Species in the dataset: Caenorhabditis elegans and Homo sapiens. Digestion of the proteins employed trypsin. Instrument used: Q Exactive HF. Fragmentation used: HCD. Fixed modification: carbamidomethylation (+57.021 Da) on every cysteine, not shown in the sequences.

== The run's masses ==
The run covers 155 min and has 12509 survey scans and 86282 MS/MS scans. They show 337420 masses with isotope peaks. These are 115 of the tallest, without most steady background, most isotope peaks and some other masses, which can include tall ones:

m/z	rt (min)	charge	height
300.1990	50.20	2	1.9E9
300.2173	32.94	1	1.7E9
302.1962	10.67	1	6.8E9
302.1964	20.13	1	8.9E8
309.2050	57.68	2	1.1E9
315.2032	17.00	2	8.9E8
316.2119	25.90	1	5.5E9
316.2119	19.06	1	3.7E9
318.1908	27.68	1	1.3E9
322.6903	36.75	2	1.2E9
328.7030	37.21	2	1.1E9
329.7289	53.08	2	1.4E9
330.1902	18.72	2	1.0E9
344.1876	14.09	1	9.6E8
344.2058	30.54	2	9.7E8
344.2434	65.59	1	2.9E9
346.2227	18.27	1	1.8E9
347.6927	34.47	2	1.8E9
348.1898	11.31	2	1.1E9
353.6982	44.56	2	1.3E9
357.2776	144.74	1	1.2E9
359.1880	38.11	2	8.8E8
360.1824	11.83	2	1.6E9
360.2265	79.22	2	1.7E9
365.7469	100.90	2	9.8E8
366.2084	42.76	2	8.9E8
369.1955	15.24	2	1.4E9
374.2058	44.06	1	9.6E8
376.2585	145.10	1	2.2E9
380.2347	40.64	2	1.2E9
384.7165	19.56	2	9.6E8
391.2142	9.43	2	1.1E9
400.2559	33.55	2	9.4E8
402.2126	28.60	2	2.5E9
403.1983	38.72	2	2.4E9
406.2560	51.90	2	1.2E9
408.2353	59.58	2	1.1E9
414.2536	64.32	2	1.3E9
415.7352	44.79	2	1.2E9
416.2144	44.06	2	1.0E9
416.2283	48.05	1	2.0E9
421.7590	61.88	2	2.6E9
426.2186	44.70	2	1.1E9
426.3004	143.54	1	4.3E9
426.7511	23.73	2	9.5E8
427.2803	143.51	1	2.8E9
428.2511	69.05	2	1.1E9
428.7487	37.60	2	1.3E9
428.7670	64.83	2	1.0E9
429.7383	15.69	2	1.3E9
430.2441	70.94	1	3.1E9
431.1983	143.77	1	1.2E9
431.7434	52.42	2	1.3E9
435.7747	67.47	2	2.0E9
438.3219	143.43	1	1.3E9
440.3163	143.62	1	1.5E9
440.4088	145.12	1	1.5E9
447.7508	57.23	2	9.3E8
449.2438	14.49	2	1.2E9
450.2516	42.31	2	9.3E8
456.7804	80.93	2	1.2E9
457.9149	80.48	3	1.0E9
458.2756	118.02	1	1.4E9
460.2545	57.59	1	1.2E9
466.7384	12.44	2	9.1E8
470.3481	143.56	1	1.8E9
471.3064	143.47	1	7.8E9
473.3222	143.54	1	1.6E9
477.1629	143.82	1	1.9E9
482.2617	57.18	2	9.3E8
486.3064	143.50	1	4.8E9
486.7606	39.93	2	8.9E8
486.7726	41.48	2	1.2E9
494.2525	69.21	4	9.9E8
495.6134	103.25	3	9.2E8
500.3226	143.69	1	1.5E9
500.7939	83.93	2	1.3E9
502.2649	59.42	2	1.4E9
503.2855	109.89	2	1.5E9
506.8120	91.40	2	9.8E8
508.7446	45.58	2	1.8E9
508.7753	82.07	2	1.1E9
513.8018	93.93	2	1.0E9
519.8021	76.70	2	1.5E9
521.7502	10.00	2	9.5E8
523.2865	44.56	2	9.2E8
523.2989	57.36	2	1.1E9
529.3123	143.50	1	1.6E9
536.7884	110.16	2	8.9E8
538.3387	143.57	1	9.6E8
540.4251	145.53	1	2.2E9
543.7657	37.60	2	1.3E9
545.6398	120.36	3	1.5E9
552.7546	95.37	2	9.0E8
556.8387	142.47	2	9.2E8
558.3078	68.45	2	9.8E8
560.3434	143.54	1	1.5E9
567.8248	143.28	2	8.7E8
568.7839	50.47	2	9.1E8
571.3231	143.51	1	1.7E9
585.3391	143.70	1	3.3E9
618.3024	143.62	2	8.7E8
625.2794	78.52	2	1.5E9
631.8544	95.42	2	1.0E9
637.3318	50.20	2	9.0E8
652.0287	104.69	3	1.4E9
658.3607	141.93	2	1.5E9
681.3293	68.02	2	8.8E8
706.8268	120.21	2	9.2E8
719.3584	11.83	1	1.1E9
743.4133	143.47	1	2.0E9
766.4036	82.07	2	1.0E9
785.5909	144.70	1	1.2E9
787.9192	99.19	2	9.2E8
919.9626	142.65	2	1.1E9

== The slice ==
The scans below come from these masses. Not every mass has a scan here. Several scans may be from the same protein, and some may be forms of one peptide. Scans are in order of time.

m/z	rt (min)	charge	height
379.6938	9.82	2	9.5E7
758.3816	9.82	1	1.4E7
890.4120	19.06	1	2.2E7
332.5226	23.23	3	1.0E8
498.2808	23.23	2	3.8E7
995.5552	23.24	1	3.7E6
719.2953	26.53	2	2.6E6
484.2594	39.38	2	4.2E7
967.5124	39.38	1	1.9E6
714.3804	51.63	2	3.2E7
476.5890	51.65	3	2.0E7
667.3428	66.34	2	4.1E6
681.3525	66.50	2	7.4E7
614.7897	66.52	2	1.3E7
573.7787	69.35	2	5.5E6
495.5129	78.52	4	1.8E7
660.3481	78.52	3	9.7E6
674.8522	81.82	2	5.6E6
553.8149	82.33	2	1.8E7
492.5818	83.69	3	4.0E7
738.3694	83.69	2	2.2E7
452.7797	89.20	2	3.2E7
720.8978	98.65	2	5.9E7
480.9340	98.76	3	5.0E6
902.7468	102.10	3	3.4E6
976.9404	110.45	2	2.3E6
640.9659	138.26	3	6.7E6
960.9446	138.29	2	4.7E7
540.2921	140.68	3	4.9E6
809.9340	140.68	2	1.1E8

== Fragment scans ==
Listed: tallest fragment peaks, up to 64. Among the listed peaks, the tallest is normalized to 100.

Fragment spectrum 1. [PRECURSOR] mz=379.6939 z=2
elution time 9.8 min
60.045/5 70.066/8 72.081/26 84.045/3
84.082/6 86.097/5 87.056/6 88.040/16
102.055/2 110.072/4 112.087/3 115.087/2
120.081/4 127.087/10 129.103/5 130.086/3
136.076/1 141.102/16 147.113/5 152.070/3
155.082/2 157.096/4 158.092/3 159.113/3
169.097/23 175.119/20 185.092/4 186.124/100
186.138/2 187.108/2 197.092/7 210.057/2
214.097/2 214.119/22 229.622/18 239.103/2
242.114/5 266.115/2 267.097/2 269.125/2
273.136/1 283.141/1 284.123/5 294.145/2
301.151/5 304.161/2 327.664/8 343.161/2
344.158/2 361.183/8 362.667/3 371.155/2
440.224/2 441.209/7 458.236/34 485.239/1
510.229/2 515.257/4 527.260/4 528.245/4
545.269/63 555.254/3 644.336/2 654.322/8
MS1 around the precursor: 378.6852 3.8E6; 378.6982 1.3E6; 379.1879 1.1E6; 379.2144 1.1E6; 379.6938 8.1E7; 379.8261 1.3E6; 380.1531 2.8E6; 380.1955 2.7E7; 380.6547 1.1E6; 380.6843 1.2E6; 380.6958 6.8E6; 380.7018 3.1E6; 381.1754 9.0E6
Fragment matches: 175.119 (y1); 304.161 (y2); 361.183 (y3); 458.236 (y4); 229.622 (y4^2+); 545.269 (y5); 273.136 (y5^2+); 644.336 (y6); 214.119 (b2); 301.151 (b3); 158.092 (y1-NH3); 344.158 (y3-NH3); 440.224 (y4-H2O); 441.209 (y4-NH3); 527.260 (y5-H2O); 528.245 (y5-NH3); 197.092 (b2-NH3); 283.141 (b3-H2O); 284.123 (b3-NH3); 87.056 (a1); 186.124 (a2); 127.087 (internal PG-CO); 155.082 (internal PG); 157.096 (internal SP-CO); 159.113 (internal VS-CO); 169.097 (internal VS-H2O); 185.092 (internal SP); 187.108 (internal VS); 242.114 (internal SPG); 371.155 (internal SPGE); 60.045 (Imm-S); 70.066 (Imm-P); 72.081 (Imm-V); 84.045 (Imm-E-H2O); 102.055 (Imm-E); 112.087 (Imm-R-NH3)
Sequence: NVSPGER [0.99]
Protein: Protein F37C4.5 (CELE_ZK1055.7, O76449)

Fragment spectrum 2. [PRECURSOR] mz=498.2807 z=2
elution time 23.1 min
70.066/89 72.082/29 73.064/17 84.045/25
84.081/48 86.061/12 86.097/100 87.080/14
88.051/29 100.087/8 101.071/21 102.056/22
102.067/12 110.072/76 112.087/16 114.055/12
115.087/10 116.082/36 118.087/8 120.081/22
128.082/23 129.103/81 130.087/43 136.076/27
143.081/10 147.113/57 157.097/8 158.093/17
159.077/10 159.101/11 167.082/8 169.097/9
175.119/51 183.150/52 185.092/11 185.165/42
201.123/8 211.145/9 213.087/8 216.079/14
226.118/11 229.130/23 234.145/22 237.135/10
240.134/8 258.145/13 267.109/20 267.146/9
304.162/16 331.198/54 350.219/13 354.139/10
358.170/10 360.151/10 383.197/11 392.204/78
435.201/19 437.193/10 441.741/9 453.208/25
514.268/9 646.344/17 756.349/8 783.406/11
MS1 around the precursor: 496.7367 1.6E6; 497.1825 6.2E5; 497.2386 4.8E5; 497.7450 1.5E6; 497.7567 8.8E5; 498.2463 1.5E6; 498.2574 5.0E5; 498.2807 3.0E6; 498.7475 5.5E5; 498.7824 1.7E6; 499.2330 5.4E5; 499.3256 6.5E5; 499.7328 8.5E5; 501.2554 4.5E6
Fragment matches: 147.113 (y1); 234.145 (y2); 331.198 (y3); 646.344 (y6); 783.406 (y7); 392.204 (y7^2+); 441.741 (y8^2+); 350.219 (b3); 240.134 (b4^2+); 129.103 (y1-H2O); 130.087 (y1-NH3); 383.197 (y7-H2O^2+); 185.165 (a2); 157.097 (internal PS-CO); 167.082 (internal PS-H2O); 185.092 (internal PS); 237.135 (internal VH); 267.109 (internal HE); 354.139 (internal HES); 453.208 (internal VHES); 70.066 (Imm-P); 72.082 (Imm-V); 84.045 (Imm-E-H2O); 84.081 (Imm-K-NH3); 86.097 (Imm-L/I); 102.056 (Imm-E); 110.072 (Imm-H)
Sequence: LVHESVPSK [0.99]
Protein: Protein F37C4.5 (CELE_ZK1055.7, O76449)

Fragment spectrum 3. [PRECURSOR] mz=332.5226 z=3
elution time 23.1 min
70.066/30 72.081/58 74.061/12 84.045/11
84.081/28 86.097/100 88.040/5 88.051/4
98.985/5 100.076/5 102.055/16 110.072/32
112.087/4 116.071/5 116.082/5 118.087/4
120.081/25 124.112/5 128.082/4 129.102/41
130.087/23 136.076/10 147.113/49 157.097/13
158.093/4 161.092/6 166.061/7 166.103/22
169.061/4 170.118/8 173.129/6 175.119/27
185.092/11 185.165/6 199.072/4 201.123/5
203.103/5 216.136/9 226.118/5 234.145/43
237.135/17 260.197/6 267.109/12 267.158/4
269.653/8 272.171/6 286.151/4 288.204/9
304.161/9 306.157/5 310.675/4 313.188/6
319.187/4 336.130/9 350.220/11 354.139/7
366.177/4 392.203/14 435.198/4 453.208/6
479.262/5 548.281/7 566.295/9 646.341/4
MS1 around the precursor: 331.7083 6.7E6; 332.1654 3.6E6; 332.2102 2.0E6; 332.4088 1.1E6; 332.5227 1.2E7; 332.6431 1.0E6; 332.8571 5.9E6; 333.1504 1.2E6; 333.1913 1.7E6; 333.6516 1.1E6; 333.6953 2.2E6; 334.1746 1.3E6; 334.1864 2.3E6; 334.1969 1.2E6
Same neutral mass as scan 2, at another charge and at about the same time. Shared peaks include that scan's b3, y1, y2, y6 and y7^2+.
Fragment matches: 147.113 (y1); 74.061 (y1^2+); 234.145 (y2); 166.103 (y3^2+); 646.341 (y6); 392.203 (y7^2+); 350.220 (b3); 479.262 (b4); 566.295 (b5); 129.102 (y1-H2O); 130.087 (y1-NH3); 216.136 (y2-H2O); 313.188 (y3-H2O); 157.097 (y3-H2O^2+); 548.281 (b5-H2O); 185.165 (a2); 185.092 (internal PS); 237.135 (internal VH); 267.109 (internal HE); 336.130 (internal HES-H2O); 354.139 (internal HES); 366.177 (internal VHE); 453.208 (internal VHES); 70.066 (Imm-P); 72.081 (Imm-V); 84.045 (Imm-E-H2O); 84.081 (Imm-K-NH3); 86.097 (Imm-L/I); 102.055 (Imm-E); 110.072 (Imm-H)
Sequence: LVHESVPSK [0.99]
Protein: Protein F37C4.5 (CELE_ZK1055.7, O76449)

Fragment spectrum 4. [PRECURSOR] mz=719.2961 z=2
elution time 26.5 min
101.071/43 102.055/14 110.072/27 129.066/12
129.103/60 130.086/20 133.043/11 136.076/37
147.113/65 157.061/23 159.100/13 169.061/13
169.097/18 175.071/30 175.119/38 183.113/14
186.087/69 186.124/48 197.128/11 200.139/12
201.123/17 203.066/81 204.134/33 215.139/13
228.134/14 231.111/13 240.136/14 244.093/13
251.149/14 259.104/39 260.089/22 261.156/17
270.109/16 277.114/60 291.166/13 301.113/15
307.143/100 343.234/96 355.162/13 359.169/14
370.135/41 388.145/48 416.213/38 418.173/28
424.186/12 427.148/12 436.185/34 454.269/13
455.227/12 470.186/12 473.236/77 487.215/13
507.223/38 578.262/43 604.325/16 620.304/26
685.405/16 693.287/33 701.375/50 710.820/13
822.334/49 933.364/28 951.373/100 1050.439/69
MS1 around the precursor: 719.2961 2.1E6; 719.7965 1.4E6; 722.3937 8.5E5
Fragment matches: 147.113 (y1); 307.143 (y2); 436.185 (y3); 507.223 (y4); 578.262 (y5); 693.287 (y6); 822.334 (y7); 951.373 (y8); 1050.439 (y9); 203.066 (b2); 260.089 (b3); 388.145 (b4); 487.215 (b5); 129.103 (y1-H2O); 130.086 (y1-NH3); 418.173 (y3-H2O); 933.364 (y8-H2O); 370.135 (b4-H2O); 470.186 (b5-NH3); 175.071 (a2); 186.087 (internal GQ); 200.139 (internal QV-CO); 228.134 (internal QV); 301.113 (internal DGQ); 101.071 (Imm-Q); 102.055 (Imm-E); 133.043 (Imm-C(cam))
Sequence: SDGQVEEDAAECK [0.99]
Protein: RNA polymerase Rpb4/RPC9 core domain-containing protein (rpb-4, O02092)

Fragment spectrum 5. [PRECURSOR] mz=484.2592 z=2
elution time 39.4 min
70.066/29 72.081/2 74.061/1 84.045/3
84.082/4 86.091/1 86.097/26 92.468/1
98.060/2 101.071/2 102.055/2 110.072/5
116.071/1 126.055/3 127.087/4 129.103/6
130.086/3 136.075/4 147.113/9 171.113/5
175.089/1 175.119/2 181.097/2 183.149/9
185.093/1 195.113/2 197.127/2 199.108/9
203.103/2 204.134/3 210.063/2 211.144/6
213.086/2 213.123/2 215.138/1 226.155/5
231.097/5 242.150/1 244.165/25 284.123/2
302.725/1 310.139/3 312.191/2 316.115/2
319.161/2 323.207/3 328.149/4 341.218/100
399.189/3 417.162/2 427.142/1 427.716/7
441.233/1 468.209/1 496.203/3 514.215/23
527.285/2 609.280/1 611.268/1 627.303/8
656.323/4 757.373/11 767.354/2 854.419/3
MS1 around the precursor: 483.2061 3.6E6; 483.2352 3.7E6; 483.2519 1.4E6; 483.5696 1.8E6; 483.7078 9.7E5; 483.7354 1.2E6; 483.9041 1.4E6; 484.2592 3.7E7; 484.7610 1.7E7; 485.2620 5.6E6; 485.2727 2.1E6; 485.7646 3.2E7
Fragment matches: 147.113 (y1); 244.165 (y2); 341.218 (y3); 527.285 (y5); 656.323 (y6); 757.373 (y7); 854.419 (y8); 427.716 (y8^2+); 211.144 (b2); 312.191 (b3); 441.233 (b4); 627.303 (b6); 129.103 (y1-H2O); 130.086 (y1-NH3); 226.155 (y2-H2O); 323.207 (y3-H2O); 183.149 (a2); 171.113 (internal PT-CO); 181.097 (internal PT-H2O); 185.093 (internal DP-CO); 195.113 (internal PP); 199.108 (internal PT); 203.103 (internal TE-CO); 213.086 (internal DP); 231.097 (internal TE); 284.123 (internal ADP); 310.139 (internal DPP); 316.115 (internal EAD); 328.149 (internal PTE); 399.189 (internal PTEA); 417.162 (internal TEAD); 514.215 (internal PTEAD); 611.268 (internal PTEADP); 70.066 (Imm-P); 74.061 (Imm-T); 84.045 (Imm-E-H2O); 84.082 (Imm-K-NH3); 86.097 (Imm-L/I); 102.055 (Imm-E)
Sequence: LPTEADPPK [0.99]
Protein: Protein F37C4.5 (CELE_ZK1055.7, O76449)

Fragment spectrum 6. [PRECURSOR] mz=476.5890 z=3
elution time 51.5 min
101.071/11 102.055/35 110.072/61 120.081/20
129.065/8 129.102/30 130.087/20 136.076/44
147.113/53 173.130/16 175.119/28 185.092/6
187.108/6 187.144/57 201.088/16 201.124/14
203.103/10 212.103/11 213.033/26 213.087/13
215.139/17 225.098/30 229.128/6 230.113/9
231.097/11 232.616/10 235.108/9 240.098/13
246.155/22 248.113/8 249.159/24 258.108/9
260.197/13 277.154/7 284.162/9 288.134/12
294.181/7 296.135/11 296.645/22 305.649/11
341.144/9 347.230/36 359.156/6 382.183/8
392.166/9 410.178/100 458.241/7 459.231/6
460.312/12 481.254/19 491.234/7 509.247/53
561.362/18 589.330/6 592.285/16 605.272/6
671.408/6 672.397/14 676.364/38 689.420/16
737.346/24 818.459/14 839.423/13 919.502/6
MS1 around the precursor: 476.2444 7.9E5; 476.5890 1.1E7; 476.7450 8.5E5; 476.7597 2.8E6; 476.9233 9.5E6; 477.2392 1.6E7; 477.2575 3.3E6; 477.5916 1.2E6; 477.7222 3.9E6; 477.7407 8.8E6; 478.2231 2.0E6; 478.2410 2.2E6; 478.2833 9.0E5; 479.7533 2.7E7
Fragment matches: 147.113 (y1); 260.197 (y2); 347.230 (y3); 460.312 (y4); 561.362 (y5); 689.420 (y6); 818.459 (y7); 919.502 (y8); 225.098 (b2); 296.135 (b3); 410.178 (b4); 509.247 (b5); 305.649 (b6^2+); 129.102 (y1-H2O); 130.087 (y1-NH3); 671.408 (y6-H2O); 672.397 (y6-NH3); 392.166 (b4-H2O); 491.234 (b5-H2O); 592.285 (b6-H2O); 296.645 (b6-H2O^2+); 382.183 (a4); 481.254 (a5); 173.130 (internal VT-CO); 187.144 (internal TI-CO); 201.124 (internal VT); 203.103 (internal TE-CO); 212.103 (internal QT-H2O); 213.087 (internal TE-H2O); 215.139 (internal TI); 230.113 (internal QT); 231.097 (internal TE); 240.098 (internal EQ-H2O); 258.108 (internal EQ); 341.144 (internal TEQ-H2O); 359.156 (internal TEQ); 101.071 (Imm-Q); 102.055 (Imm-E); 110.072 (Imm-H)
Sequence: HSANVTEQTISIK [0.99]
Protein: Protein F37C4.5 (CELE_ZK1055.7, O76449)

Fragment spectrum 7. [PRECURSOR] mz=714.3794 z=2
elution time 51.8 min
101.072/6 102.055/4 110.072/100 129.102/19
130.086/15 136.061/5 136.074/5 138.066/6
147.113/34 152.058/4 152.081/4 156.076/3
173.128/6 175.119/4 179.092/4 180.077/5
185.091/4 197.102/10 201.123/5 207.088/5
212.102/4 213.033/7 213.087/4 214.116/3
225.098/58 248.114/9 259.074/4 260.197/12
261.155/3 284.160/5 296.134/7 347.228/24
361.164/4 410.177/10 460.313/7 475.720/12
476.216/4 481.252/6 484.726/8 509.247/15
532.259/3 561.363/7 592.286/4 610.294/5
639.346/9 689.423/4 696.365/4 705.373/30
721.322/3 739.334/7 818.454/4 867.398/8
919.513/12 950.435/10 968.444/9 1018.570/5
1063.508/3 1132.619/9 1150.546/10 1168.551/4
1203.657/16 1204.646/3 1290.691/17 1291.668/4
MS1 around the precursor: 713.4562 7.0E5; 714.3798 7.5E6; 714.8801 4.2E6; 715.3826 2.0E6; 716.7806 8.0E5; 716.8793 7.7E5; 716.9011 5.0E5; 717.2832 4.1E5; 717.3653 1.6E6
The same neutral mass as scan 6, in a different charge state and at about the same time. Recurring here: that scan's y1, y2, y3, y4, y5, y6, y7 and y8.
Fragment matches: 147.113 (y1); 260.197 (y2); 347.228 (y3); 460.313 (y4); 561.363 (y5); 689.423 (y6); 818.454 (y7); 919.513 (y8); 1018.570 (y9); 1132.619 (y10); 1203.657 (y11); 1290.691 (y12); 225.098 (b2); 296.134 (b3); 410.177 (b4); 509.247 (b5); 610.294 (b6); 739.334 (b7); 867.398 (b8); 968.444 (b9); 484.726 (b9^2+); 1168.551 (b11); 129.102 (y1-H2O); 130.086 (y1-NH3); 207.088 (b2-H2O); 592.286 (b6-H2O); 721.322 (b7-H2O); 361.164 (b7-H2O^2+); 950.435 (b9-H2O); 475.720 (b9-H2O^2+); 476.216 (b9-NH3^2+); 1063.508 (b10-H2O); 532.259 (b10-H2O^2+); 1150.546 (b11-H2O); 197.102 (a2); 481.252 (a5); 705.373 (precursor-H2O^2+); 173.128 (internal VT-CO); 201.123 (internal VT); 101.072 (Imm-Q); 102.055 (Imm-E); 110.072 (Imm-H)
Sequence: HSANVTEQTISIK [0.99]
Protein: Protein F37C4.5 (CELE_ZK1055.7, O76449)

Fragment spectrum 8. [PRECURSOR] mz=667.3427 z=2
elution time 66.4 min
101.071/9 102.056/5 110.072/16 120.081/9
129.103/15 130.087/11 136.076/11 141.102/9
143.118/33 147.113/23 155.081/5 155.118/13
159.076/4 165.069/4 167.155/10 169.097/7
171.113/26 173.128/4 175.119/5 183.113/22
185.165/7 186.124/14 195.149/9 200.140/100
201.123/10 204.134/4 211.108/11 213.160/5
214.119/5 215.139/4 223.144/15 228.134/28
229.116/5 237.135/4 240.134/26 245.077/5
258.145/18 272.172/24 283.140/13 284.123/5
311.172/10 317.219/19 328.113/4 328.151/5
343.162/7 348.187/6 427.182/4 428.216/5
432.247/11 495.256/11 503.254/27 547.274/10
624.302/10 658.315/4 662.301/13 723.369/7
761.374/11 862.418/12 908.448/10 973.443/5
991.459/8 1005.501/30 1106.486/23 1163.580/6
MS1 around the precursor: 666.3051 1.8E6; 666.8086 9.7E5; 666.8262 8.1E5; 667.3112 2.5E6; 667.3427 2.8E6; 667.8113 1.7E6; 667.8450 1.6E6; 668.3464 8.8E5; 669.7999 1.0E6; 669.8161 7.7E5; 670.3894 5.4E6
Fragment matches: 147.113 (y1); 204.134 (y2); 348.187 (y4); 495.256 (y5); 624.302 (y6); 723.369 (y7); 908.448 (y9); 1005.501 (y10); 503.254 (y10^2+); 1163.580 (y12); 171.113 (b2); 258.145 (b3); 129.103 (y1-H2O); 130.087 (y1-NH3); 186.124 (y2-H2O); 240.134 (b3-H2O); 311.172 (b4-H2O); 143.118 (a2); 283.140 (internal PGQ); 101.071 (Imm-Q); 102.056 (Imm-E); 120.081 (Imm-F)
Sequence: AVSAPGQVEFGSGK [0.99]
Protein: Phosphate carrier protein, mitochondrial (F01G4.6, P40614)

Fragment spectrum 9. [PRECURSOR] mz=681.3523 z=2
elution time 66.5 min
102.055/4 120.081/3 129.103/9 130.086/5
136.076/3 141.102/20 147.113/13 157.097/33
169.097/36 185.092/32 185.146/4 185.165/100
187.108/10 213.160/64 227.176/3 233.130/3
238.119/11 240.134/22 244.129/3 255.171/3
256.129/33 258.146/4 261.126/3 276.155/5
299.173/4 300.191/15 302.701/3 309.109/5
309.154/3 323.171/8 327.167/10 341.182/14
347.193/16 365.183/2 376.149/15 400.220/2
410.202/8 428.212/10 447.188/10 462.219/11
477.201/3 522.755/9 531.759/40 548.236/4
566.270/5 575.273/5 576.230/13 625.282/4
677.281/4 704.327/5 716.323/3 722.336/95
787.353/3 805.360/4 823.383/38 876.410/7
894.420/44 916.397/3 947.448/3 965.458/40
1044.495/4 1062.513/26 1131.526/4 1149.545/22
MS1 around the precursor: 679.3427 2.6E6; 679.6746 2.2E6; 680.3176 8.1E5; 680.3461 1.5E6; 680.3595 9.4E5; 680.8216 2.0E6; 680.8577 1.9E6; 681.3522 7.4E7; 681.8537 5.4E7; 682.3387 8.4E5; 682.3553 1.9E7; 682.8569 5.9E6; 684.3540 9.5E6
Fragment matches: 147.113 (y1); 276.155 (y2); 347.193 (y3); 462.219 (y4); 625.282 (y5); 722.336 (y6); 823.383 (y7); 894.420 (y8); 965.458 (y9); 1062.513 (y10); 531.759 (y10^2+); 1149.545 (y11); 575.273 (y11^2+); 213.160 (b2); 300.191 (b3); 129.103 (y1-H2O); 130.086 (y1-NH3); 258.146 (y2-H2O); 704.327 (y6-H2O); 876.410 (y8-H2O); 947.448 (y9-H2O); 1044.495 (y10-H2O); 522.755 (y10-H2O^2+); 1131.526 (y11-H2O); 566.270 (y11-H2O^2+); 185.165 (a2); 141.102 (internal PA-CO); 157.097 (internal SP-CO); 169.097 (internal PA); 185.092 (internal SP); 187.108 (internal VS); 238.119 (internal SPA-H2O); 240.134 (internal PAA); 244.129 (internal AAT); 256.129 (internal SPA); 327.167 (internal SPAA); 341.182 (internal PAAT); 376.149 (internal PYD); 447.188 (internal PYDA); 477.201 (internal TPYD); 576.230 (internal PYDAE); 102.055 (Imm-E); 136.076 (Imm-Y)
Sequence: LVSPAATPYDAEK [0.99]
Protein: Protein F37C4.5 (CELE_ZK1055.7, O76449)

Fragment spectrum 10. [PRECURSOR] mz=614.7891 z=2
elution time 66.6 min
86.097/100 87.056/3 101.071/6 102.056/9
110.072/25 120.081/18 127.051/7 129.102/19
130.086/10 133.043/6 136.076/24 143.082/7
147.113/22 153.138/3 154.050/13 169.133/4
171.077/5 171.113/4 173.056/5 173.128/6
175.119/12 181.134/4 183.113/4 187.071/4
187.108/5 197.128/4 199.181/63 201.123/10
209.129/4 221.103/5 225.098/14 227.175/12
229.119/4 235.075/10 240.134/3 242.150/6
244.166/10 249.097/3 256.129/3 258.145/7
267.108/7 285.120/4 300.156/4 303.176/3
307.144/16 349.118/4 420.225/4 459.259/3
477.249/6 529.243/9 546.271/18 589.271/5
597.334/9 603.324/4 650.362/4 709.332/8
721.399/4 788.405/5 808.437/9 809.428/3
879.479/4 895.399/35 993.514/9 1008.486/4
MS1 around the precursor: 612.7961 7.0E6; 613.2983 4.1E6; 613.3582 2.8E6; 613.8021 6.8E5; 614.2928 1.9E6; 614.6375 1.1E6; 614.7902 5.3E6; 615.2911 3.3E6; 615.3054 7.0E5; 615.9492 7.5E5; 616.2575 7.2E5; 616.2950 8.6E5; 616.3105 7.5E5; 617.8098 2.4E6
Fragment matches: 175.119 (y1); 303.176 (y3); 650.362 (y6); 721.399 (y7); 808.437 (y8); 993.514 (y10); 235.075 (b2); 349.118 (b3); 171.077 (b2-CH4SO); 285.120 (b3-CH4SO); 86.097 (Imm-L/I); 87.056 (Imm-N); 120.081 (Imm-F)
Sequence: SM[+15.9949]NASASLFGAR via the M+1 peak [0.60]
Protein: Protein F37C4.5 (CELE_ZK1055.7, O76449), if the peptide is right

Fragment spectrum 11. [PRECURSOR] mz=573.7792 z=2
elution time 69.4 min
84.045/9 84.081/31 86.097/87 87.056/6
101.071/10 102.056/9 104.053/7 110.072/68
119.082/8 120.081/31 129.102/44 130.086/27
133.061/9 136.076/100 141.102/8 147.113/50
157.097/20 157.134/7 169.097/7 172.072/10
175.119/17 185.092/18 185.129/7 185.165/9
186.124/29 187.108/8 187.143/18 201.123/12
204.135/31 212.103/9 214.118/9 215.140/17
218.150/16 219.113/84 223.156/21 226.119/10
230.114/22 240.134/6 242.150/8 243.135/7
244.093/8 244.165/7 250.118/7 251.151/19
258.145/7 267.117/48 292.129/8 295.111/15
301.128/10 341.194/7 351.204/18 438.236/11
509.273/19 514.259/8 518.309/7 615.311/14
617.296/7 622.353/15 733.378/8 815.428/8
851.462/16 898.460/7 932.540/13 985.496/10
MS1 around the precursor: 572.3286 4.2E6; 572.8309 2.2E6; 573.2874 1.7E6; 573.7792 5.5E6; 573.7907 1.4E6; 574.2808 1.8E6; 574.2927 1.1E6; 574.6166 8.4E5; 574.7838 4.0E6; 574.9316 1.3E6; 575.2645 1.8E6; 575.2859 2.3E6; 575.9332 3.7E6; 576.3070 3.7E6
Fragment matches: 147.113 (y1); 204.135 (y2); 351.204 (y3); 514.259 (y4); 615.311 (y5); 815.428 (y7); 185.092 (b2); 129.102 (y1-H2O); 130.086 (y1-NH3); 186.124 (y2-H2O); 187.108 (y2-NH3); 898.460 (y8-CH4SO); 985.496 (y9-CH4SO); 157.097 (a2); 84.081 (Imm-K-NH3); 86.097 (Imm-L/I); 104.053 (Imm-M); 120.081 (Imm-F); 136.076 (Imm-Y)
Sequence: PSM[+15.9949]SITYFGK [0.99]
Protein: Protein F37C4.5 (CELE_ZK1055.7, O76449)

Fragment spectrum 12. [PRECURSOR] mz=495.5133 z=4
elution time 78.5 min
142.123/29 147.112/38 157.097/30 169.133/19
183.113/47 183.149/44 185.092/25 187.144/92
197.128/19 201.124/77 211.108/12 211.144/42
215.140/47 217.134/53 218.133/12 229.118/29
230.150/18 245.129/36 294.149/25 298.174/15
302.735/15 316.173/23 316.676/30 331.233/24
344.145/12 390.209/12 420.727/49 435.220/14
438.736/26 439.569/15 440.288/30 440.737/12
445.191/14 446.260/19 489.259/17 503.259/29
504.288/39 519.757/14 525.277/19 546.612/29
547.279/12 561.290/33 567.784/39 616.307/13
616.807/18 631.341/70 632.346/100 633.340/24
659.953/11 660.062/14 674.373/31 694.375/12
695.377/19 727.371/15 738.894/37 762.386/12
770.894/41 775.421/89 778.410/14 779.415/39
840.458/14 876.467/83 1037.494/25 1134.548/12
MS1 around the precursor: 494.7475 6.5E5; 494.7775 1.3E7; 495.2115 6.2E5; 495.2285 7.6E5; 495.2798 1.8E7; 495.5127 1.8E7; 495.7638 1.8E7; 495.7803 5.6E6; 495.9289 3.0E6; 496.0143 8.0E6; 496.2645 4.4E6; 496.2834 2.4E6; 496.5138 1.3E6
Fragment matches: 147.112 (y1); 294.149 (y2); 504.288 (y4); 633.340 (y5); 727.371 (y12^2+); 770.894 (y13^2+); 546.612 (y14^3+); 229.118 (b2); 230.150 (y2-CH4SO); 390.209 (y3-NH3); 440.288 (y4-CH4SO); 616.307 (y5-NH3); 695.377 (y12-CH4SO^2+); 738.894 (y13-CH4SO^2+); 762.386 (y13-NH3^2+); 211.108 (b2-H2O); 201.124 (a2)
Sequence: EVLPSGELRVEHEPIM[+15.9949]K [0.99]
Protein: Mitochondrial import inner membrane translocase subunit Tim21 (CELE_F32A11.1, O62198)

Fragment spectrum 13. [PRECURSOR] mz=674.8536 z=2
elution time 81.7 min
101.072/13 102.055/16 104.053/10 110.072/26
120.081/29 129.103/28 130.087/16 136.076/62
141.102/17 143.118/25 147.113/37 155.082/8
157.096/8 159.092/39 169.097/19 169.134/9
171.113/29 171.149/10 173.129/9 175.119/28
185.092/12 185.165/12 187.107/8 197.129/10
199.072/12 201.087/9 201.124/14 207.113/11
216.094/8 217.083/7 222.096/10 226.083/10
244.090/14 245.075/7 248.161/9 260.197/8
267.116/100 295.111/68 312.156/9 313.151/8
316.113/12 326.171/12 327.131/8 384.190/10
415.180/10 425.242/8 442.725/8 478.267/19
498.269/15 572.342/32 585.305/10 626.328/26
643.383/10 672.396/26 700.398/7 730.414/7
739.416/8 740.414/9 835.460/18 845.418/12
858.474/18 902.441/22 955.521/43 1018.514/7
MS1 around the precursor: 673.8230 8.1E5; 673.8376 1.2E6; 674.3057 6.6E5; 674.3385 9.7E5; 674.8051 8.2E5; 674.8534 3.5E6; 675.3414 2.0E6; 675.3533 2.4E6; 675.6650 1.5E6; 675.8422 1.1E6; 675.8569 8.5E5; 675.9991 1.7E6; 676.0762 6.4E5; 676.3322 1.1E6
Fragment matches: 147.113 (y1); 248.161 (y2); 672.396 (y6); 835.460 (y7); 171.113 (b2); 415.180 (b4); 129.103 (y1-H2O); 130.087 (y1-NH3); 143.118 (a2); 316.113 (internal AED); 326.171 (internal PVE); 425.242 (internal PVEV); 102.055 (Imm-E); 136.076 (Imm-Y)
Sequence: VAEDVYPVEVTK [0.99]
Protein: Putative esterase F42H10.6 (F42H10.6, P34419)

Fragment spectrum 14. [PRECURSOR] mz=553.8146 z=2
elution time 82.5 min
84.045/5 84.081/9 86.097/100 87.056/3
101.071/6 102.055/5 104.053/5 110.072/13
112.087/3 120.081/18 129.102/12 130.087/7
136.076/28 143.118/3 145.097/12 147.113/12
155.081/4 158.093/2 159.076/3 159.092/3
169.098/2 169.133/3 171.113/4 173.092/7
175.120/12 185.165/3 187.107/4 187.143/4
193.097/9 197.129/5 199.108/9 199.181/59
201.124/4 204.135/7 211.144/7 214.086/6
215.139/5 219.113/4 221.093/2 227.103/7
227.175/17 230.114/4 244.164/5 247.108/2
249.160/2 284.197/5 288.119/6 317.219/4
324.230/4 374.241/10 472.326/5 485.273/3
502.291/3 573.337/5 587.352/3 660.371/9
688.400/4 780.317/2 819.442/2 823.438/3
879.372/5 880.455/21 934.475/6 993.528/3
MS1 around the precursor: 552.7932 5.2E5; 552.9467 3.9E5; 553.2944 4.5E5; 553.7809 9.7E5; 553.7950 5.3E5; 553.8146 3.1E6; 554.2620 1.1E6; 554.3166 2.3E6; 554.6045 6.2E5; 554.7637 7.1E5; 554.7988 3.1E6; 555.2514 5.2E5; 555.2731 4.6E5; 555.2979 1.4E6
Fragment matches: 147.113 (y1); 204.135 (y2); 317.219 (y3); 374.241 (y4); 573.337 (y6); 660.371 (y7); 823.438 (y8); 880.455 (y9); 993.528 (y10); 227.175 (b2); 284.197 (b3); 129.102 (y1-H2O); 130.087 (y1-NH3); 187.107 (y2-NH3); 485.273 (y5-NH3); 199.181 (a2); 143.118 (internal LG-CO); 159.076 (internal SA); 171.113 (internal LG); 193.097 (internal GY-CO); 221.093 (internal GY); 84.045 (Imm-Q-NH3); 84.081 (Imm-K-NH3); 86.097 (Imm-L/I); 101.071 (Imm-Q); 136.076 (Imm-Y)
Sequence: LLGYSAQGLGK [0.99]
Protein: Phosphate carrier protein, mitochondrial (F01G4.6, P40614)

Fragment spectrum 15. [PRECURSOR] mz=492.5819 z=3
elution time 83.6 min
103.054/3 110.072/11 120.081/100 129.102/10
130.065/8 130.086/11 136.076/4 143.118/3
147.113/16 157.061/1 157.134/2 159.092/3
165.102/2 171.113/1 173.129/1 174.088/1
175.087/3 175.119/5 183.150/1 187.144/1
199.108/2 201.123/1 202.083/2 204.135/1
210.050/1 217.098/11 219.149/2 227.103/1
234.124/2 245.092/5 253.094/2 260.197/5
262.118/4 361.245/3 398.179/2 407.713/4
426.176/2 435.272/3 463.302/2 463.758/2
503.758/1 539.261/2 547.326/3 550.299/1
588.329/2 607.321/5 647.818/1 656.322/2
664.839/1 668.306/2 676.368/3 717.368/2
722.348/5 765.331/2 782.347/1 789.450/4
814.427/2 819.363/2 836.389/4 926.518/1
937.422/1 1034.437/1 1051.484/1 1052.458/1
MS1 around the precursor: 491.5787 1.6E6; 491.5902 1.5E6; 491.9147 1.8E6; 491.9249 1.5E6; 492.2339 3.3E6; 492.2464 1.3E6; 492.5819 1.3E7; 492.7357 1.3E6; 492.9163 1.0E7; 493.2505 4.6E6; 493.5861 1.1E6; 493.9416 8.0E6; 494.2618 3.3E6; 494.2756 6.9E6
Fragment matches: 147.113 (y1); 260.197 (y2); 361.245 (y3); 547.326 (y4); 676.368 (y5); 789.450 (y6); 926.518 (y7); 463.758 (y7^2+); 664.839 (y11^2+); 262.118 (b2); 129.102 (y1-H2O); 130.086 (y1-NH3); 245.092 (b2-NH3); 234.124 (a2); 174.088 (internal NS-CO); 202.083 (internal NS); 426.176 (internal SSNH); 110.072 (Imm-H); 120.081 (Imm-F); 159.092 (Imm-W)
Sequence: FNSSNHLEWTIK [0.99]
Protein: Protein F37C4.5 (CELE_ZK1055.7, O76449)

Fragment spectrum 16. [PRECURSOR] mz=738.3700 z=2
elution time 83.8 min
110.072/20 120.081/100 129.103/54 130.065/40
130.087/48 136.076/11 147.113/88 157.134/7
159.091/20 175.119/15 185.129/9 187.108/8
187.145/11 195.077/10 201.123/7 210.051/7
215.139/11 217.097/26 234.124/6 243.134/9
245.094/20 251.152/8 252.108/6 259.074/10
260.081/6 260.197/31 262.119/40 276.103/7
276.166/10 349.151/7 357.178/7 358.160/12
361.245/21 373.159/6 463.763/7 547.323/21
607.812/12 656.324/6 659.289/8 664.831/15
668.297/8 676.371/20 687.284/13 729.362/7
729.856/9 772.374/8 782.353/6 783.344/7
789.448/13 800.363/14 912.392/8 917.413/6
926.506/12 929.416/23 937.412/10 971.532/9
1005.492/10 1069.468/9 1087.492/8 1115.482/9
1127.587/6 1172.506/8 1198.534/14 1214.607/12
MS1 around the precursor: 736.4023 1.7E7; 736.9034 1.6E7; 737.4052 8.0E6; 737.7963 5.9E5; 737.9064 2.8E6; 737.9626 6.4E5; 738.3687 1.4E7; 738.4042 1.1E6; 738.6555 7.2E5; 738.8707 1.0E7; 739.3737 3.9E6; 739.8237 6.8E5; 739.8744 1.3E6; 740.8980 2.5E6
The same neutral mass as scan 15, at another charge and at about the same time. Recurring here: scan 15's y2, y3, y4, y5, y6, y7, y7^2+ and y11^2+.
Fragment matches: 147.113 (y1); 260.197 (y2); 361.245 (y3); 547.323 (y4); 676.371 (y5); 789.448 (y6); 926.506 (y7); 463.763 (y7^2+); 1127.587 (y9); 1214.607 (y10); 607.812 (y10^2+); 664.831 (y11^2+); 262.119 (b2); 349.151 (b3); 687.284 (b6); 800.363 (b7); 929.416 (b8); 1115.482 (b9); 129.103 (y1-H2O); 130.087 (y1-NH3); 656.324 (y11-NH3^2+); 245.094 (b2-NH3); 782.353 (b7-H2O); 783.344 (b7-NH3); 912.392 (b8-NH3); 1198.534 (b10-H2O); 234.124 (a2); 659.289 (a6); 772.374 (a7); 1087.492 (a9); 729.362 (precursor-H2O^2+); 729.856 (precursor-NH3^2+); 187.145 (internal TI-CO); 215.139 (internal TI); 243.134 (internal LE); 251.152 (internal HL); 252.108 (internal NH); 110.072 (Imm-H); 120.081 (Imm-F); 159.091 (Imm-W)
Sequence: FNSSNHLEWTIK [0.99]
Protein: Protein F37C4.5 (CELE_ZK1055.7, O76449)

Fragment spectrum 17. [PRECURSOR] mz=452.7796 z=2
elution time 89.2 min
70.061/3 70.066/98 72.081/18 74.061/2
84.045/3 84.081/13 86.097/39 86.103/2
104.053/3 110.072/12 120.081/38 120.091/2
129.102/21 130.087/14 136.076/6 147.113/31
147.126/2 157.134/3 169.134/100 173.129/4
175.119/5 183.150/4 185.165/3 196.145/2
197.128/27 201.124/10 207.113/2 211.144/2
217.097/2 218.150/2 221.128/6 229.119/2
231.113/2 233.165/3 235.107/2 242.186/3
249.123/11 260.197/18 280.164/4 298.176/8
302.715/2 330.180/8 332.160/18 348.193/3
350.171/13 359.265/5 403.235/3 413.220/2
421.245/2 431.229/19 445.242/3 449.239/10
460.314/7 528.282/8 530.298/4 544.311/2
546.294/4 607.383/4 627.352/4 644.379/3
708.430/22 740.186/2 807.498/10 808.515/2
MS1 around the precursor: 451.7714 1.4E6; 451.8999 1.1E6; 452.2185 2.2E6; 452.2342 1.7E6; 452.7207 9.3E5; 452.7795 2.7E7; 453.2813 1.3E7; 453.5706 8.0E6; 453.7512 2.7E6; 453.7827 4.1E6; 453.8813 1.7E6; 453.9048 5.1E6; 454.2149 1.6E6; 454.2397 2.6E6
Fragment matches: 147.113 (y1); 260.197 (y2); 359.265 (y3); 460.314 (y4); 607.383 (y5); 708.430 (y6); 807.498 (y7); 197.128 (b2); 298.176 (b3); 445.242 (b4); 546.294 (b5); 129.102 (y1-H2O); 130.087 (y1-NH3); 242.186 (y2-H2O); 280.164 (b3-H2O); 528.282 (b5-H2O); 627.352 (b6-H2O); 169.134 (a2); 173.129 (internal VT-CO); 201.124 (internal VT); 221.128 (internal TF-CO); 231.113 (internal TF-H2O); 249.123 (internal TF); 330.180 (internal VTF-H2O); 332.160 (internal TFT-H2O); 348.193 (internal VTF); 350.171 (internal TFT); 449.239 (internal VTFT); 70.066 (Imm-P); 72.081 (Imm-V); 74.061 (Imm-T); 84.081 (Imm-K-NH3); 86.097 (Imm-L/I); 120.081 (Imm-F)
Sequence: PVTFTVIK [0.99]
Protein: Mitochondrial import inner membrane translocase subunit Tim21 (CELE_F32A11.1, O62198)

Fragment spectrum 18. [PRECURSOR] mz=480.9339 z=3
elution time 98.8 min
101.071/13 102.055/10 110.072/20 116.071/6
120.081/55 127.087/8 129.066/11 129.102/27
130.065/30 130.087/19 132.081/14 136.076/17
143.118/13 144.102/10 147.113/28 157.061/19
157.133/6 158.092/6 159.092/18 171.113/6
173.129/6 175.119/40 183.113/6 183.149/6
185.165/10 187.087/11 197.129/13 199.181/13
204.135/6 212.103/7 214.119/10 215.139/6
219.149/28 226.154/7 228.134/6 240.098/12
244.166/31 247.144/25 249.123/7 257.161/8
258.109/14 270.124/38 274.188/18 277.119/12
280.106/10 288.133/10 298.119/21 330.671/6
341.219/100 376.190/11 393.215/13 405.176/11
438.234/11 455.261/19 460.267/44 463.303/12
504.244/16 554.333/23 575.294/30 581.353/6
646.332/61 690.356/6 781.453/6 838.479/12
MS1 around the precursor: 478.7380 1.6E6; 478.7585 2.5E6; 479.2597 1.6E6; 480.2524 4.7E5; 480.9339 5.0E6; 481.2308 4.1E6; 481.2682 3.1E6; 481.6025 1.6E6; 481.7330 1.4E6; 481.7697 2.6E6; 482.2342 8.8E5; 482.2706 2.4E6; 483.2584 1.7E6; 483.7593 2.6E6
Fragment matches: 147.113 (y1); 244.166 (y2); 341.219 (y3); 171.113 (y3^2+); 455.261 (y4); 228.134 (y4^2+); 554.333 (y5); 781.453 (y8); 838.479 (y9); 247.144 (b2); 376.190 (b3); 504.244 (b4); 129.102 (y1-H2O); 130.087 (y1-NH3); 226.154 (y2-H2O); 438.234 (y4-NH3); 219.149 (a2); 214.119 (internal VGG); 405.176 (internal FEQ); 101.071 (Imm-Q); 102.055 (Imm-E); 120.081 (Imm-F)
Sequence: VFEQVGGGLVNPPK [0.99]
Protein: Protein F37C4.5 (CELE_ZK1055.7, O76449)

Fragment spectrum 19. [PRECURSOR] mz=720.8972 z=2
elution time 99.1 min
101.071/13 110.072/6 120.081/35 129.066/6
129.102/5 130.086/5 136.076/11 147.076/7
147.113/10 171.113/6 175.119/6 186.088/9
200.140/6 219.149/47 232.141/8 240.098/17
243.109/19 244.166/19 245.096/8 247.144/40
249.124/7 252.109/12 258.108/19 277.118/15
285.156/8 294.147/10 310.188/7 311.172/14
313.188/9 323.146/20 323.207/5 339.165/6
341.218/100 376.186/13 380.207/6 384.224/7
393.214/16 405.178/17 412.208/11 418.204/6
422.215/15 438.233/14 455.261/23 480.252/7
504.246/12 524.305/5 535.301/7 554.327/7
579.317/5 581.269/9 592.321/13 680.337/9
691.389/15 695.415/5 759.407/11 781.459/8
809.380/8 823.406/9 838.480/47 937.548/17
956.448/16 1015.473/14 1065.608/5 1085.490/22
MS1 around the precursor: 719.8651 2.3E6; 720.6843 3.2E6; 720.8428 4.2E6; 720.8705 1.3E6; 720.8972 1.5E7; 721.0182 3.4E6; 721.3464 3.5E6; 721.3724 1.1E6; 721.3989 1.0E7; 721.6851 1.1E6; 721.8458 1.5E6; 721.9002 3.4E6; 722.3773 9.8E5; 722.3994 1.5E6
Same neutral mass as scan 18, in a different charge state and at about the same time. Recurring here: that scan's b4, y1, y2, y3, y4, y5, y8 and y9.
Fragment matches: 147.113 (y1); 244.166 (y2); 341.218 (y3); 455.261 (y4); 554.327 (y5); 781.459 (y8); 838.480 (y9); 937.548 (y10); 1065.608 (y11); 247.144 (b2); 376.186 (b3); 504.246 (b4); 129.102 (y1-H2O); 130.086 (y1-NH3); 323.207 (y3-H2O); 438.233 (y4-NH3); 219.149 (a2); 171.113 (internal GL); 240.098 (internal EQ-H2O); 249.124 (internal FE-CO); 258.108 (internal EQ); 277.118 (internal FE); 285.156 (internal QVG); 311.172 (internal VNP); 384.224 (internal GLVN); 405.178 (internal FEQ); 101.071 (Imm-Q); 120.081 (Imm-F)
Sequence: VFEQVGGGLVNPPK [0.99]
Protein: Protein F37C4.5 (CELE_ZK1055.7, O76449)

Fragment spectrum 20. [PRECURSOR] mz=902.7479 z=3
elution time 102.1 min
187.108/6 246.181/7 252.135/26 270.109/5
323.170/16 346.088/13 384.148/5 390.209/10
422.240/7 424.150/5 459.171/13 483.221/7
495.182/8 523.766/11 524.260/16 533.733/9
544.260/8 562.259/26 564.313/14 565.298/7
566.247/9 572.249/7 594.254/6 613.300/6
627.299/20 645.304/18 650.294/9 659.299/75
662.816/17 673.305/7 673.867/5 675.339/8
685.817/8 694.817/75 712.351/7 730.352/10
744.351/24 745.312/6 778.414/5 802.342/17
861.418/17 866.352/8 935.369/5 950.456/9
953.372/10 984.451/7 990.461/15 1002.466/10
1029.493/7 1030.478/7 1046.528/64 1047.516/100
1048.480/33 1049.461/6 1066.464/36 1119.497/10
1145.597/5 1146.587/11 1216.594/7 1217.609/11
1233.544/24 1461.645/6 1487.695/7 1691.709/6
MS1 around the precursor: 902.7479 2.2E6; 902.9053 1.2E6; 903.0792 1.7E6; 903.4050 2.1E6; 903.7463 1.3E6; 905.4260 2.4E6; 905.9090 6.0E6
Fragment matches: no ion series assigned
Sequence: unknown

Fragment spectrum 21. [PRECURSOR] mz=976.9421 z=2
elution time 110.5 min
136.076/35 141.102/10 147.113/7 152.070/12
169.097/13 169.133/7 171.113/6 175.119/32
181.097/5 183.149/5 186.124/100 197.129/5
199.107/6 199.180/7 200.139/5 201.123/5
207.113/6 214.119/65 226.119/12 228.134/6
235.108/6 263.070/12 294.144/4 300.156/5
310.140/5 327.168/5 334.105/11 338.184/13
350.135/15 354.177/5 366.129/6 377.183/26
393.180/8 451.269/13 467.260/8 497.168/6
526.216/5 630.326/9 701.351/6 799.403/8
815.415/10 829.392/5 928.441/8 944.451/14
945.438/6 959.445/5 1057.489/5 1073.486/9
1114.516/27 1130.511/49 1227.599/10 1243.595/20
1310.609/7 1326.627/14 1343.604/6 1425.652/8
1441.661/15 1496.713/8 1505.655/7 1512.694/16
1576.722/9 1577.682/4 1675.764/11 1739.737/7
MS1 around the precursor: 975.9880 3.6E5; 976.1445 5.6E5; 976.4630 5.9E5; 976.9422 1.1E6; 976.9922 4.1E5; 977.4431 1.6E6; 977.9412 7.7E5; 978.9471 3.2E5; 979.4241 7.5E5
Fragment matches: 175.119 (y1); 338.184 (y2); 451.269 (y3); 799.403 (y6); 928.441 (y7); 1057.489 (y8); 1114.516 (y9); 1227.599 (y10); 1505.655 (y12); 1576.722 (y13); 1739.737 (y14); 214.119 (b2); 377.183 (b3); 186.124 (a2); 171.113 (internal LG); 207.113 (internal YA-CO); 235.108 (internal YA); 300.156 (internal LGE); 350.135 (internal YAD); 136.076 (Imm-Y)
Sequence: NVYADM[+31.9898]LGEENAYLYR [0.90]
Protein: Phosphate carrier protein, mitochondrial (F01G4.6, P40614)

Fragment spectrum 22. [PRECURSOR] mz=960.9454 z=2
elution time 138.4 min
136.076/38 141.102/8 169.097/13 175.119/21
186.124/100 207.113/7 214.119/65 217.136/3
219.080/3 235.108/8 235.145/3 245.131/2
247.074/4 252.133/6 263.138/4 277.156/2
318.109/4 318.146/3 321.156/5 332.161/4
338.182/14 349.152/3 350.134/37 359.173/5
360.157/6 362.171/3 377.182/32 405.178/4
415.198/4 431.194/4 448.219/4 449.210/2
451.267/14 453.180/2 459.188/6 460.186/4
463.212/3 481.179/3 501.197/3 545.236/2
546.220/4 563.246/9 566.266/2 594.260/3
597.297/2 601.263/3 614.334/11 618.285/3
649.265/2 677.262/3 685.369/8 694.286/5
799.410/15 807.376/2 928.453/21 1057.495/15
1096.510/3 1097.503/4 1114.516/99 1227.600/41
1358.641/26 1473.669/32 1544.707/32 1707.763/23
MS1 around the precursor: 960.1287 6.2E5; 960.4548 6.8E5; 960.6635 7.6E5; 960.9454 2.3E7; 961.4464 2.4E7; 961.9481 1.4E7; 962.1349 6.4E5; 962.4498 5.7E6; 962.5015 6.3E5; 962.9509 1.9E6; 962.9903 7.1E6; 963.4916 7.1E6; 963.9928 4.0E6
Compared with scan 21, this peptide measures about 31.99 Da lighter. Shared peaks include scan 21's y1, y2, y3, y6, y7, y8, y9 and y10. Moved by the same mass: scan 21's y12 to 1473.669, y13 to 1544.707, y14 to 1707.763.
Fragment matches: 175.119 (y1); 338.182 (y2); 451.267 (y3); 614.334 (y4); 685.369 (y5); 799.410 (y6); 928.453 (y7); 1057.495 (y8); 1114.516 (y9); 1227.600 (y10); 1358.641 (y11); 1473.669 (y12); 1544.707 (y13); 1707.763 (y14); 214.119 (b2); 377.182 (b3); 448.219 (b4); 563.246 (b5); 694.286 (b6); 807.376 (b7); 321.156 (y2-NH3); 1096.510 (y9-H2O); 359.173 (b3-H2O); 360.157 (b3-NH3); 431.194 (b4-NH3); 545.236 (b5-H2O); 546.220 (b5-NH3); 677.262 (b6-NH3); 186.124 (a2); 207.113 (internal YA-CO); 217.136 (internal ML-CO); 219.080 (internal DM-CO); 235.108 (internal YA); 235.145 (internal VY-CO); 245.131 (internal ML); 247.074 (internal DM); 263.138 (internal VY); 277.156 (internal YL); 318.109 (internal ADM); 349.152 (internal NAY); 350.134 (internal YAD); 481.179 (internal YADM); 136.076 (Imm-Y)
Sequence: NVYADMLGEENAYLYR [0.99]
Protein: Phosphate carrier protein, mitochondrial (F01G4.6, P40614)

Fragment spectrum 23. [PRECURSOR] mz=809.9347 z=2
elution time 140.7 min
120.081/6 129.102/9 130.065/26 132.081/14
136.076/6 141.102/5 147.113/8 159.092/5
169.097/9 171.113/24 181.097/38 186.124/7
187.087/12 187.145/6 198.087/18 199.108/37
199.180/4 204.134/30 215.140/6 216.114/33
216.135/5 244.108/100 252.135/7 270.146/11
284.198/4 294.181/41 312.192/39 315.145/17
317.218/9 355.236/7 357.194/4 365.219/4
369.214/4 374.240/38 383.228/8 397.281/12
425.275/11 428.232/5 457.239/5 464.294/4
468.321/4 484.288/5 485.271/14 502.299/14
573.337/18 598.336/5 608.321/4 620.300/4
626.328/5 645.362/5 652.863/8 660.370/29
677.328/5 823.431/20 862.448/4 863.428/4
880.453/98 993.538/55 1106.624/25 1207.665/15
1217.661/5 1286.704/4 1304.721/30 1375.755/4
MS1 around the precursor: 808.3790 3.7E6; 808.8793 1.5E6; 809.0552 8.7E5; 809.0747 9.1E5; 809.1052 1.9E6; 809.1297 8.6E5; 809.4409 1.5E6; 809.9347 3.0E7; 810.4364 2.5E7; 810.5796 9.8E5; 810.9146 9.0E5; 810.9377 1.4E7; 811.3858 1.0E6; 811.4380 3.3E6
Relative to scan 14, the neutral mass is about 512.24 Da heavier. Recurring here: that scan's y2, y3, y4, y6, y7, y8, y9 and y10.
Fragment matches: 147.113 (y1); 204.134 (y2); 317.218 (y3); 374.240 (y4); 502.299 (y5); 573.337 (y6); 660.370 (y7); 823.431 (y8); 880.453 (y9); 993.538 (y10); 1106.624 (y11); 1207.665 (y12); 1304.721 (y13); 652.863 (y13^2+); 1375.755 (y14); 244.108 (b2); 315.145 (b3); 626.328 (b6); 129.102 (y1-H2O); 186.124 (y2-H2O); 485.271 (y5-NH3); 862.448 (y9-H2O); 863.428 (y9-NH3); 1286.704 (y13-H2O); 608.321 (b6-H2O); 216.114 (a2); 598.336 (a6); 141.102 (internal AP-CO); 169.097 (internal AP); 171.113 (internal LG); 181.097 (internal PT-H2O); 187.145 (internal TL-CO); 199.108 (internal PT); 215.140 (internal TL); 252.135 (internal APT-H2O); 270.146 (internal APT); 284.198 (internal LLG); 294.181 (internal PTL-H2O); 312.192 (internal PTL); 383.228 (internal APTL); 425.275 (internal PTLL); 645.362 (internal PTLLGY); 136.076 (Imm-Y); 159.092 (Imm-W)
Sequence: GWAPTLLGYSAQGLGK [0.99]
Protein: Phosphate carrier protein, mitochondrial (F01G4.6, P40614)

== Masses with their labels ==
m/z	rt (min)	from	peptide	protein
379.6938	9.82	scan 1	NVSPGER	Protein F37C4.5 (O76449)
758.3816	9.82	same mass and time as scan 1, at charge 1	NVSPGER	Protein F37C4.5 (O76449)
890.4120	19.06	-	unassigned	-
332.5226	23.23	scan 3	LVHESVPSK	Protein F37C4.5 (O76449)
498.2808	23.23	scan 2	LVHESVPSK	Protein F37C4.5 (O76449)
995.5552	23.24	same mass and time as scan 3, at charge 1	LVHESVPSK	Protein F37C4.5 (O76449)
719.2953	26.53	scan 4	SDGQVEEDAAECK	rpb-4
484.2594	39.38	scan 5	LPTEADPPK	Protein F37C4.5 (O76449)
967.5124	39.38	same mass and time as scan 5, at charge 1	LPTEADPPK	Protein F37C4.5 (O76449)
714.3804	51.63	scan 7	HSANVTEQTISIK	Protein F37C4.5 (O76449)
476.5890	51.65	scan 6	HSANVTEQTISIK	Protein F37C4.5 (O76449)
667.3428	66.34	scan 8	AVSAPGQVEFGSGK	F01G4.6
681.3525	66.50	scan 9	LVSPAATPYDAEK	Protein F37C4.5 (O76449)
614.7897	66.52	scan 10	SM[+15.9949]NASASLFGAR via the M+1 peak (uncertain)	Protein F37C4.5 (O76449), if the peptide is right
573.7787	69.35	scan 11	PSM[+15.9949]SITYFGK	Protein F37C4.5 (O76449)
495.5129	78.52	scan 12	EVLPSGELRVEHEPIM[+15.9949]K	Mitochondrial import inner membrane translocase subunit Tim21 (O62198)
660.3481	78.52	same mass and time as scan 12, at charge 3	EVLPSGELRVEHEPIM[+15.9949]K	Mitochondrial import inner membrane translocase subunit Tim21 (O62198)
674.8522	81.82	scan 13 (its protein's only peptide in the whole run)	VAEDVYPVEVTK	F42H10.6 (rests on one peptide)
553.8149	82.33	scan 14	LLGYSAQGLGK	F01G4.6
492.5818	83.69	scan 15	FNSSNHLEWTIK	Protein F37C4.5 (O76449)
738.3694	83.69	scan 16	FNSSNHLEWTIK	Protein F37C4.5 (O76449)
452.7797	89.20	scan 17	PVTFTVIK	Mitochondrial import inner membrane translocase subunit Tim21 (O62198)
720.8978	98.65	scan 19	VFEQVGGGLVNPPK	Protein F37C4.5 (O76449)
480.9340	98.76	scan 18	VFEQVGGGLVNPPK	Protein F37C4.5 (O76449)
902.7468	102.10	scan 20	unassigned	-
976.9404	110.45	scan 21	NVYADM[+31.9898]LGEENAYLYR	F01G4.6
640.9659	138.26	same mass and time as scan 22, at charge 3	NVYADMLGEENAYLYR	F01G4.6
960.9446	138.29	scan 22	NVYADMLGEENAYLYR	F01G4.6
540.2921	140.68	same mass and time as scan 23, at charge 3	GWAPTLLGYSAQGLGK	F01G4.6
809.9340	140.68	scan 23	GWAPTLLGYSAQGLGK	F01G4.6

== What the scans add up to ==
- Scans 1, 2, 3, 5, 6, 7, 9, 11, 15, 16, 18 and 19: 8 peptides of Protein F37C4.5 (CELE_ZK1055.7, O76449). These scans cover residues 79-87, 122-135, 242-251, 378-386, 425-431, 462-474, 502-514 and 530-541 of its 570 residues. Scan 10 may belong here too.
- Scans 8, 14, 21, 22 and 23: 4 peptides of Phosphate carrier protein, mitochondrial (F01G4.6, P40614). These scans cover residues 28-41, 100-115 and 124-139 of its 340 residues.
- Scans 12 and 17: 2 peptides of Mitochondrial import inner membrane translocase subunit Tim21 (CELE_F32A11.1, O62198). These scans cover residues 89-105 and 147-154 of its 319 residues.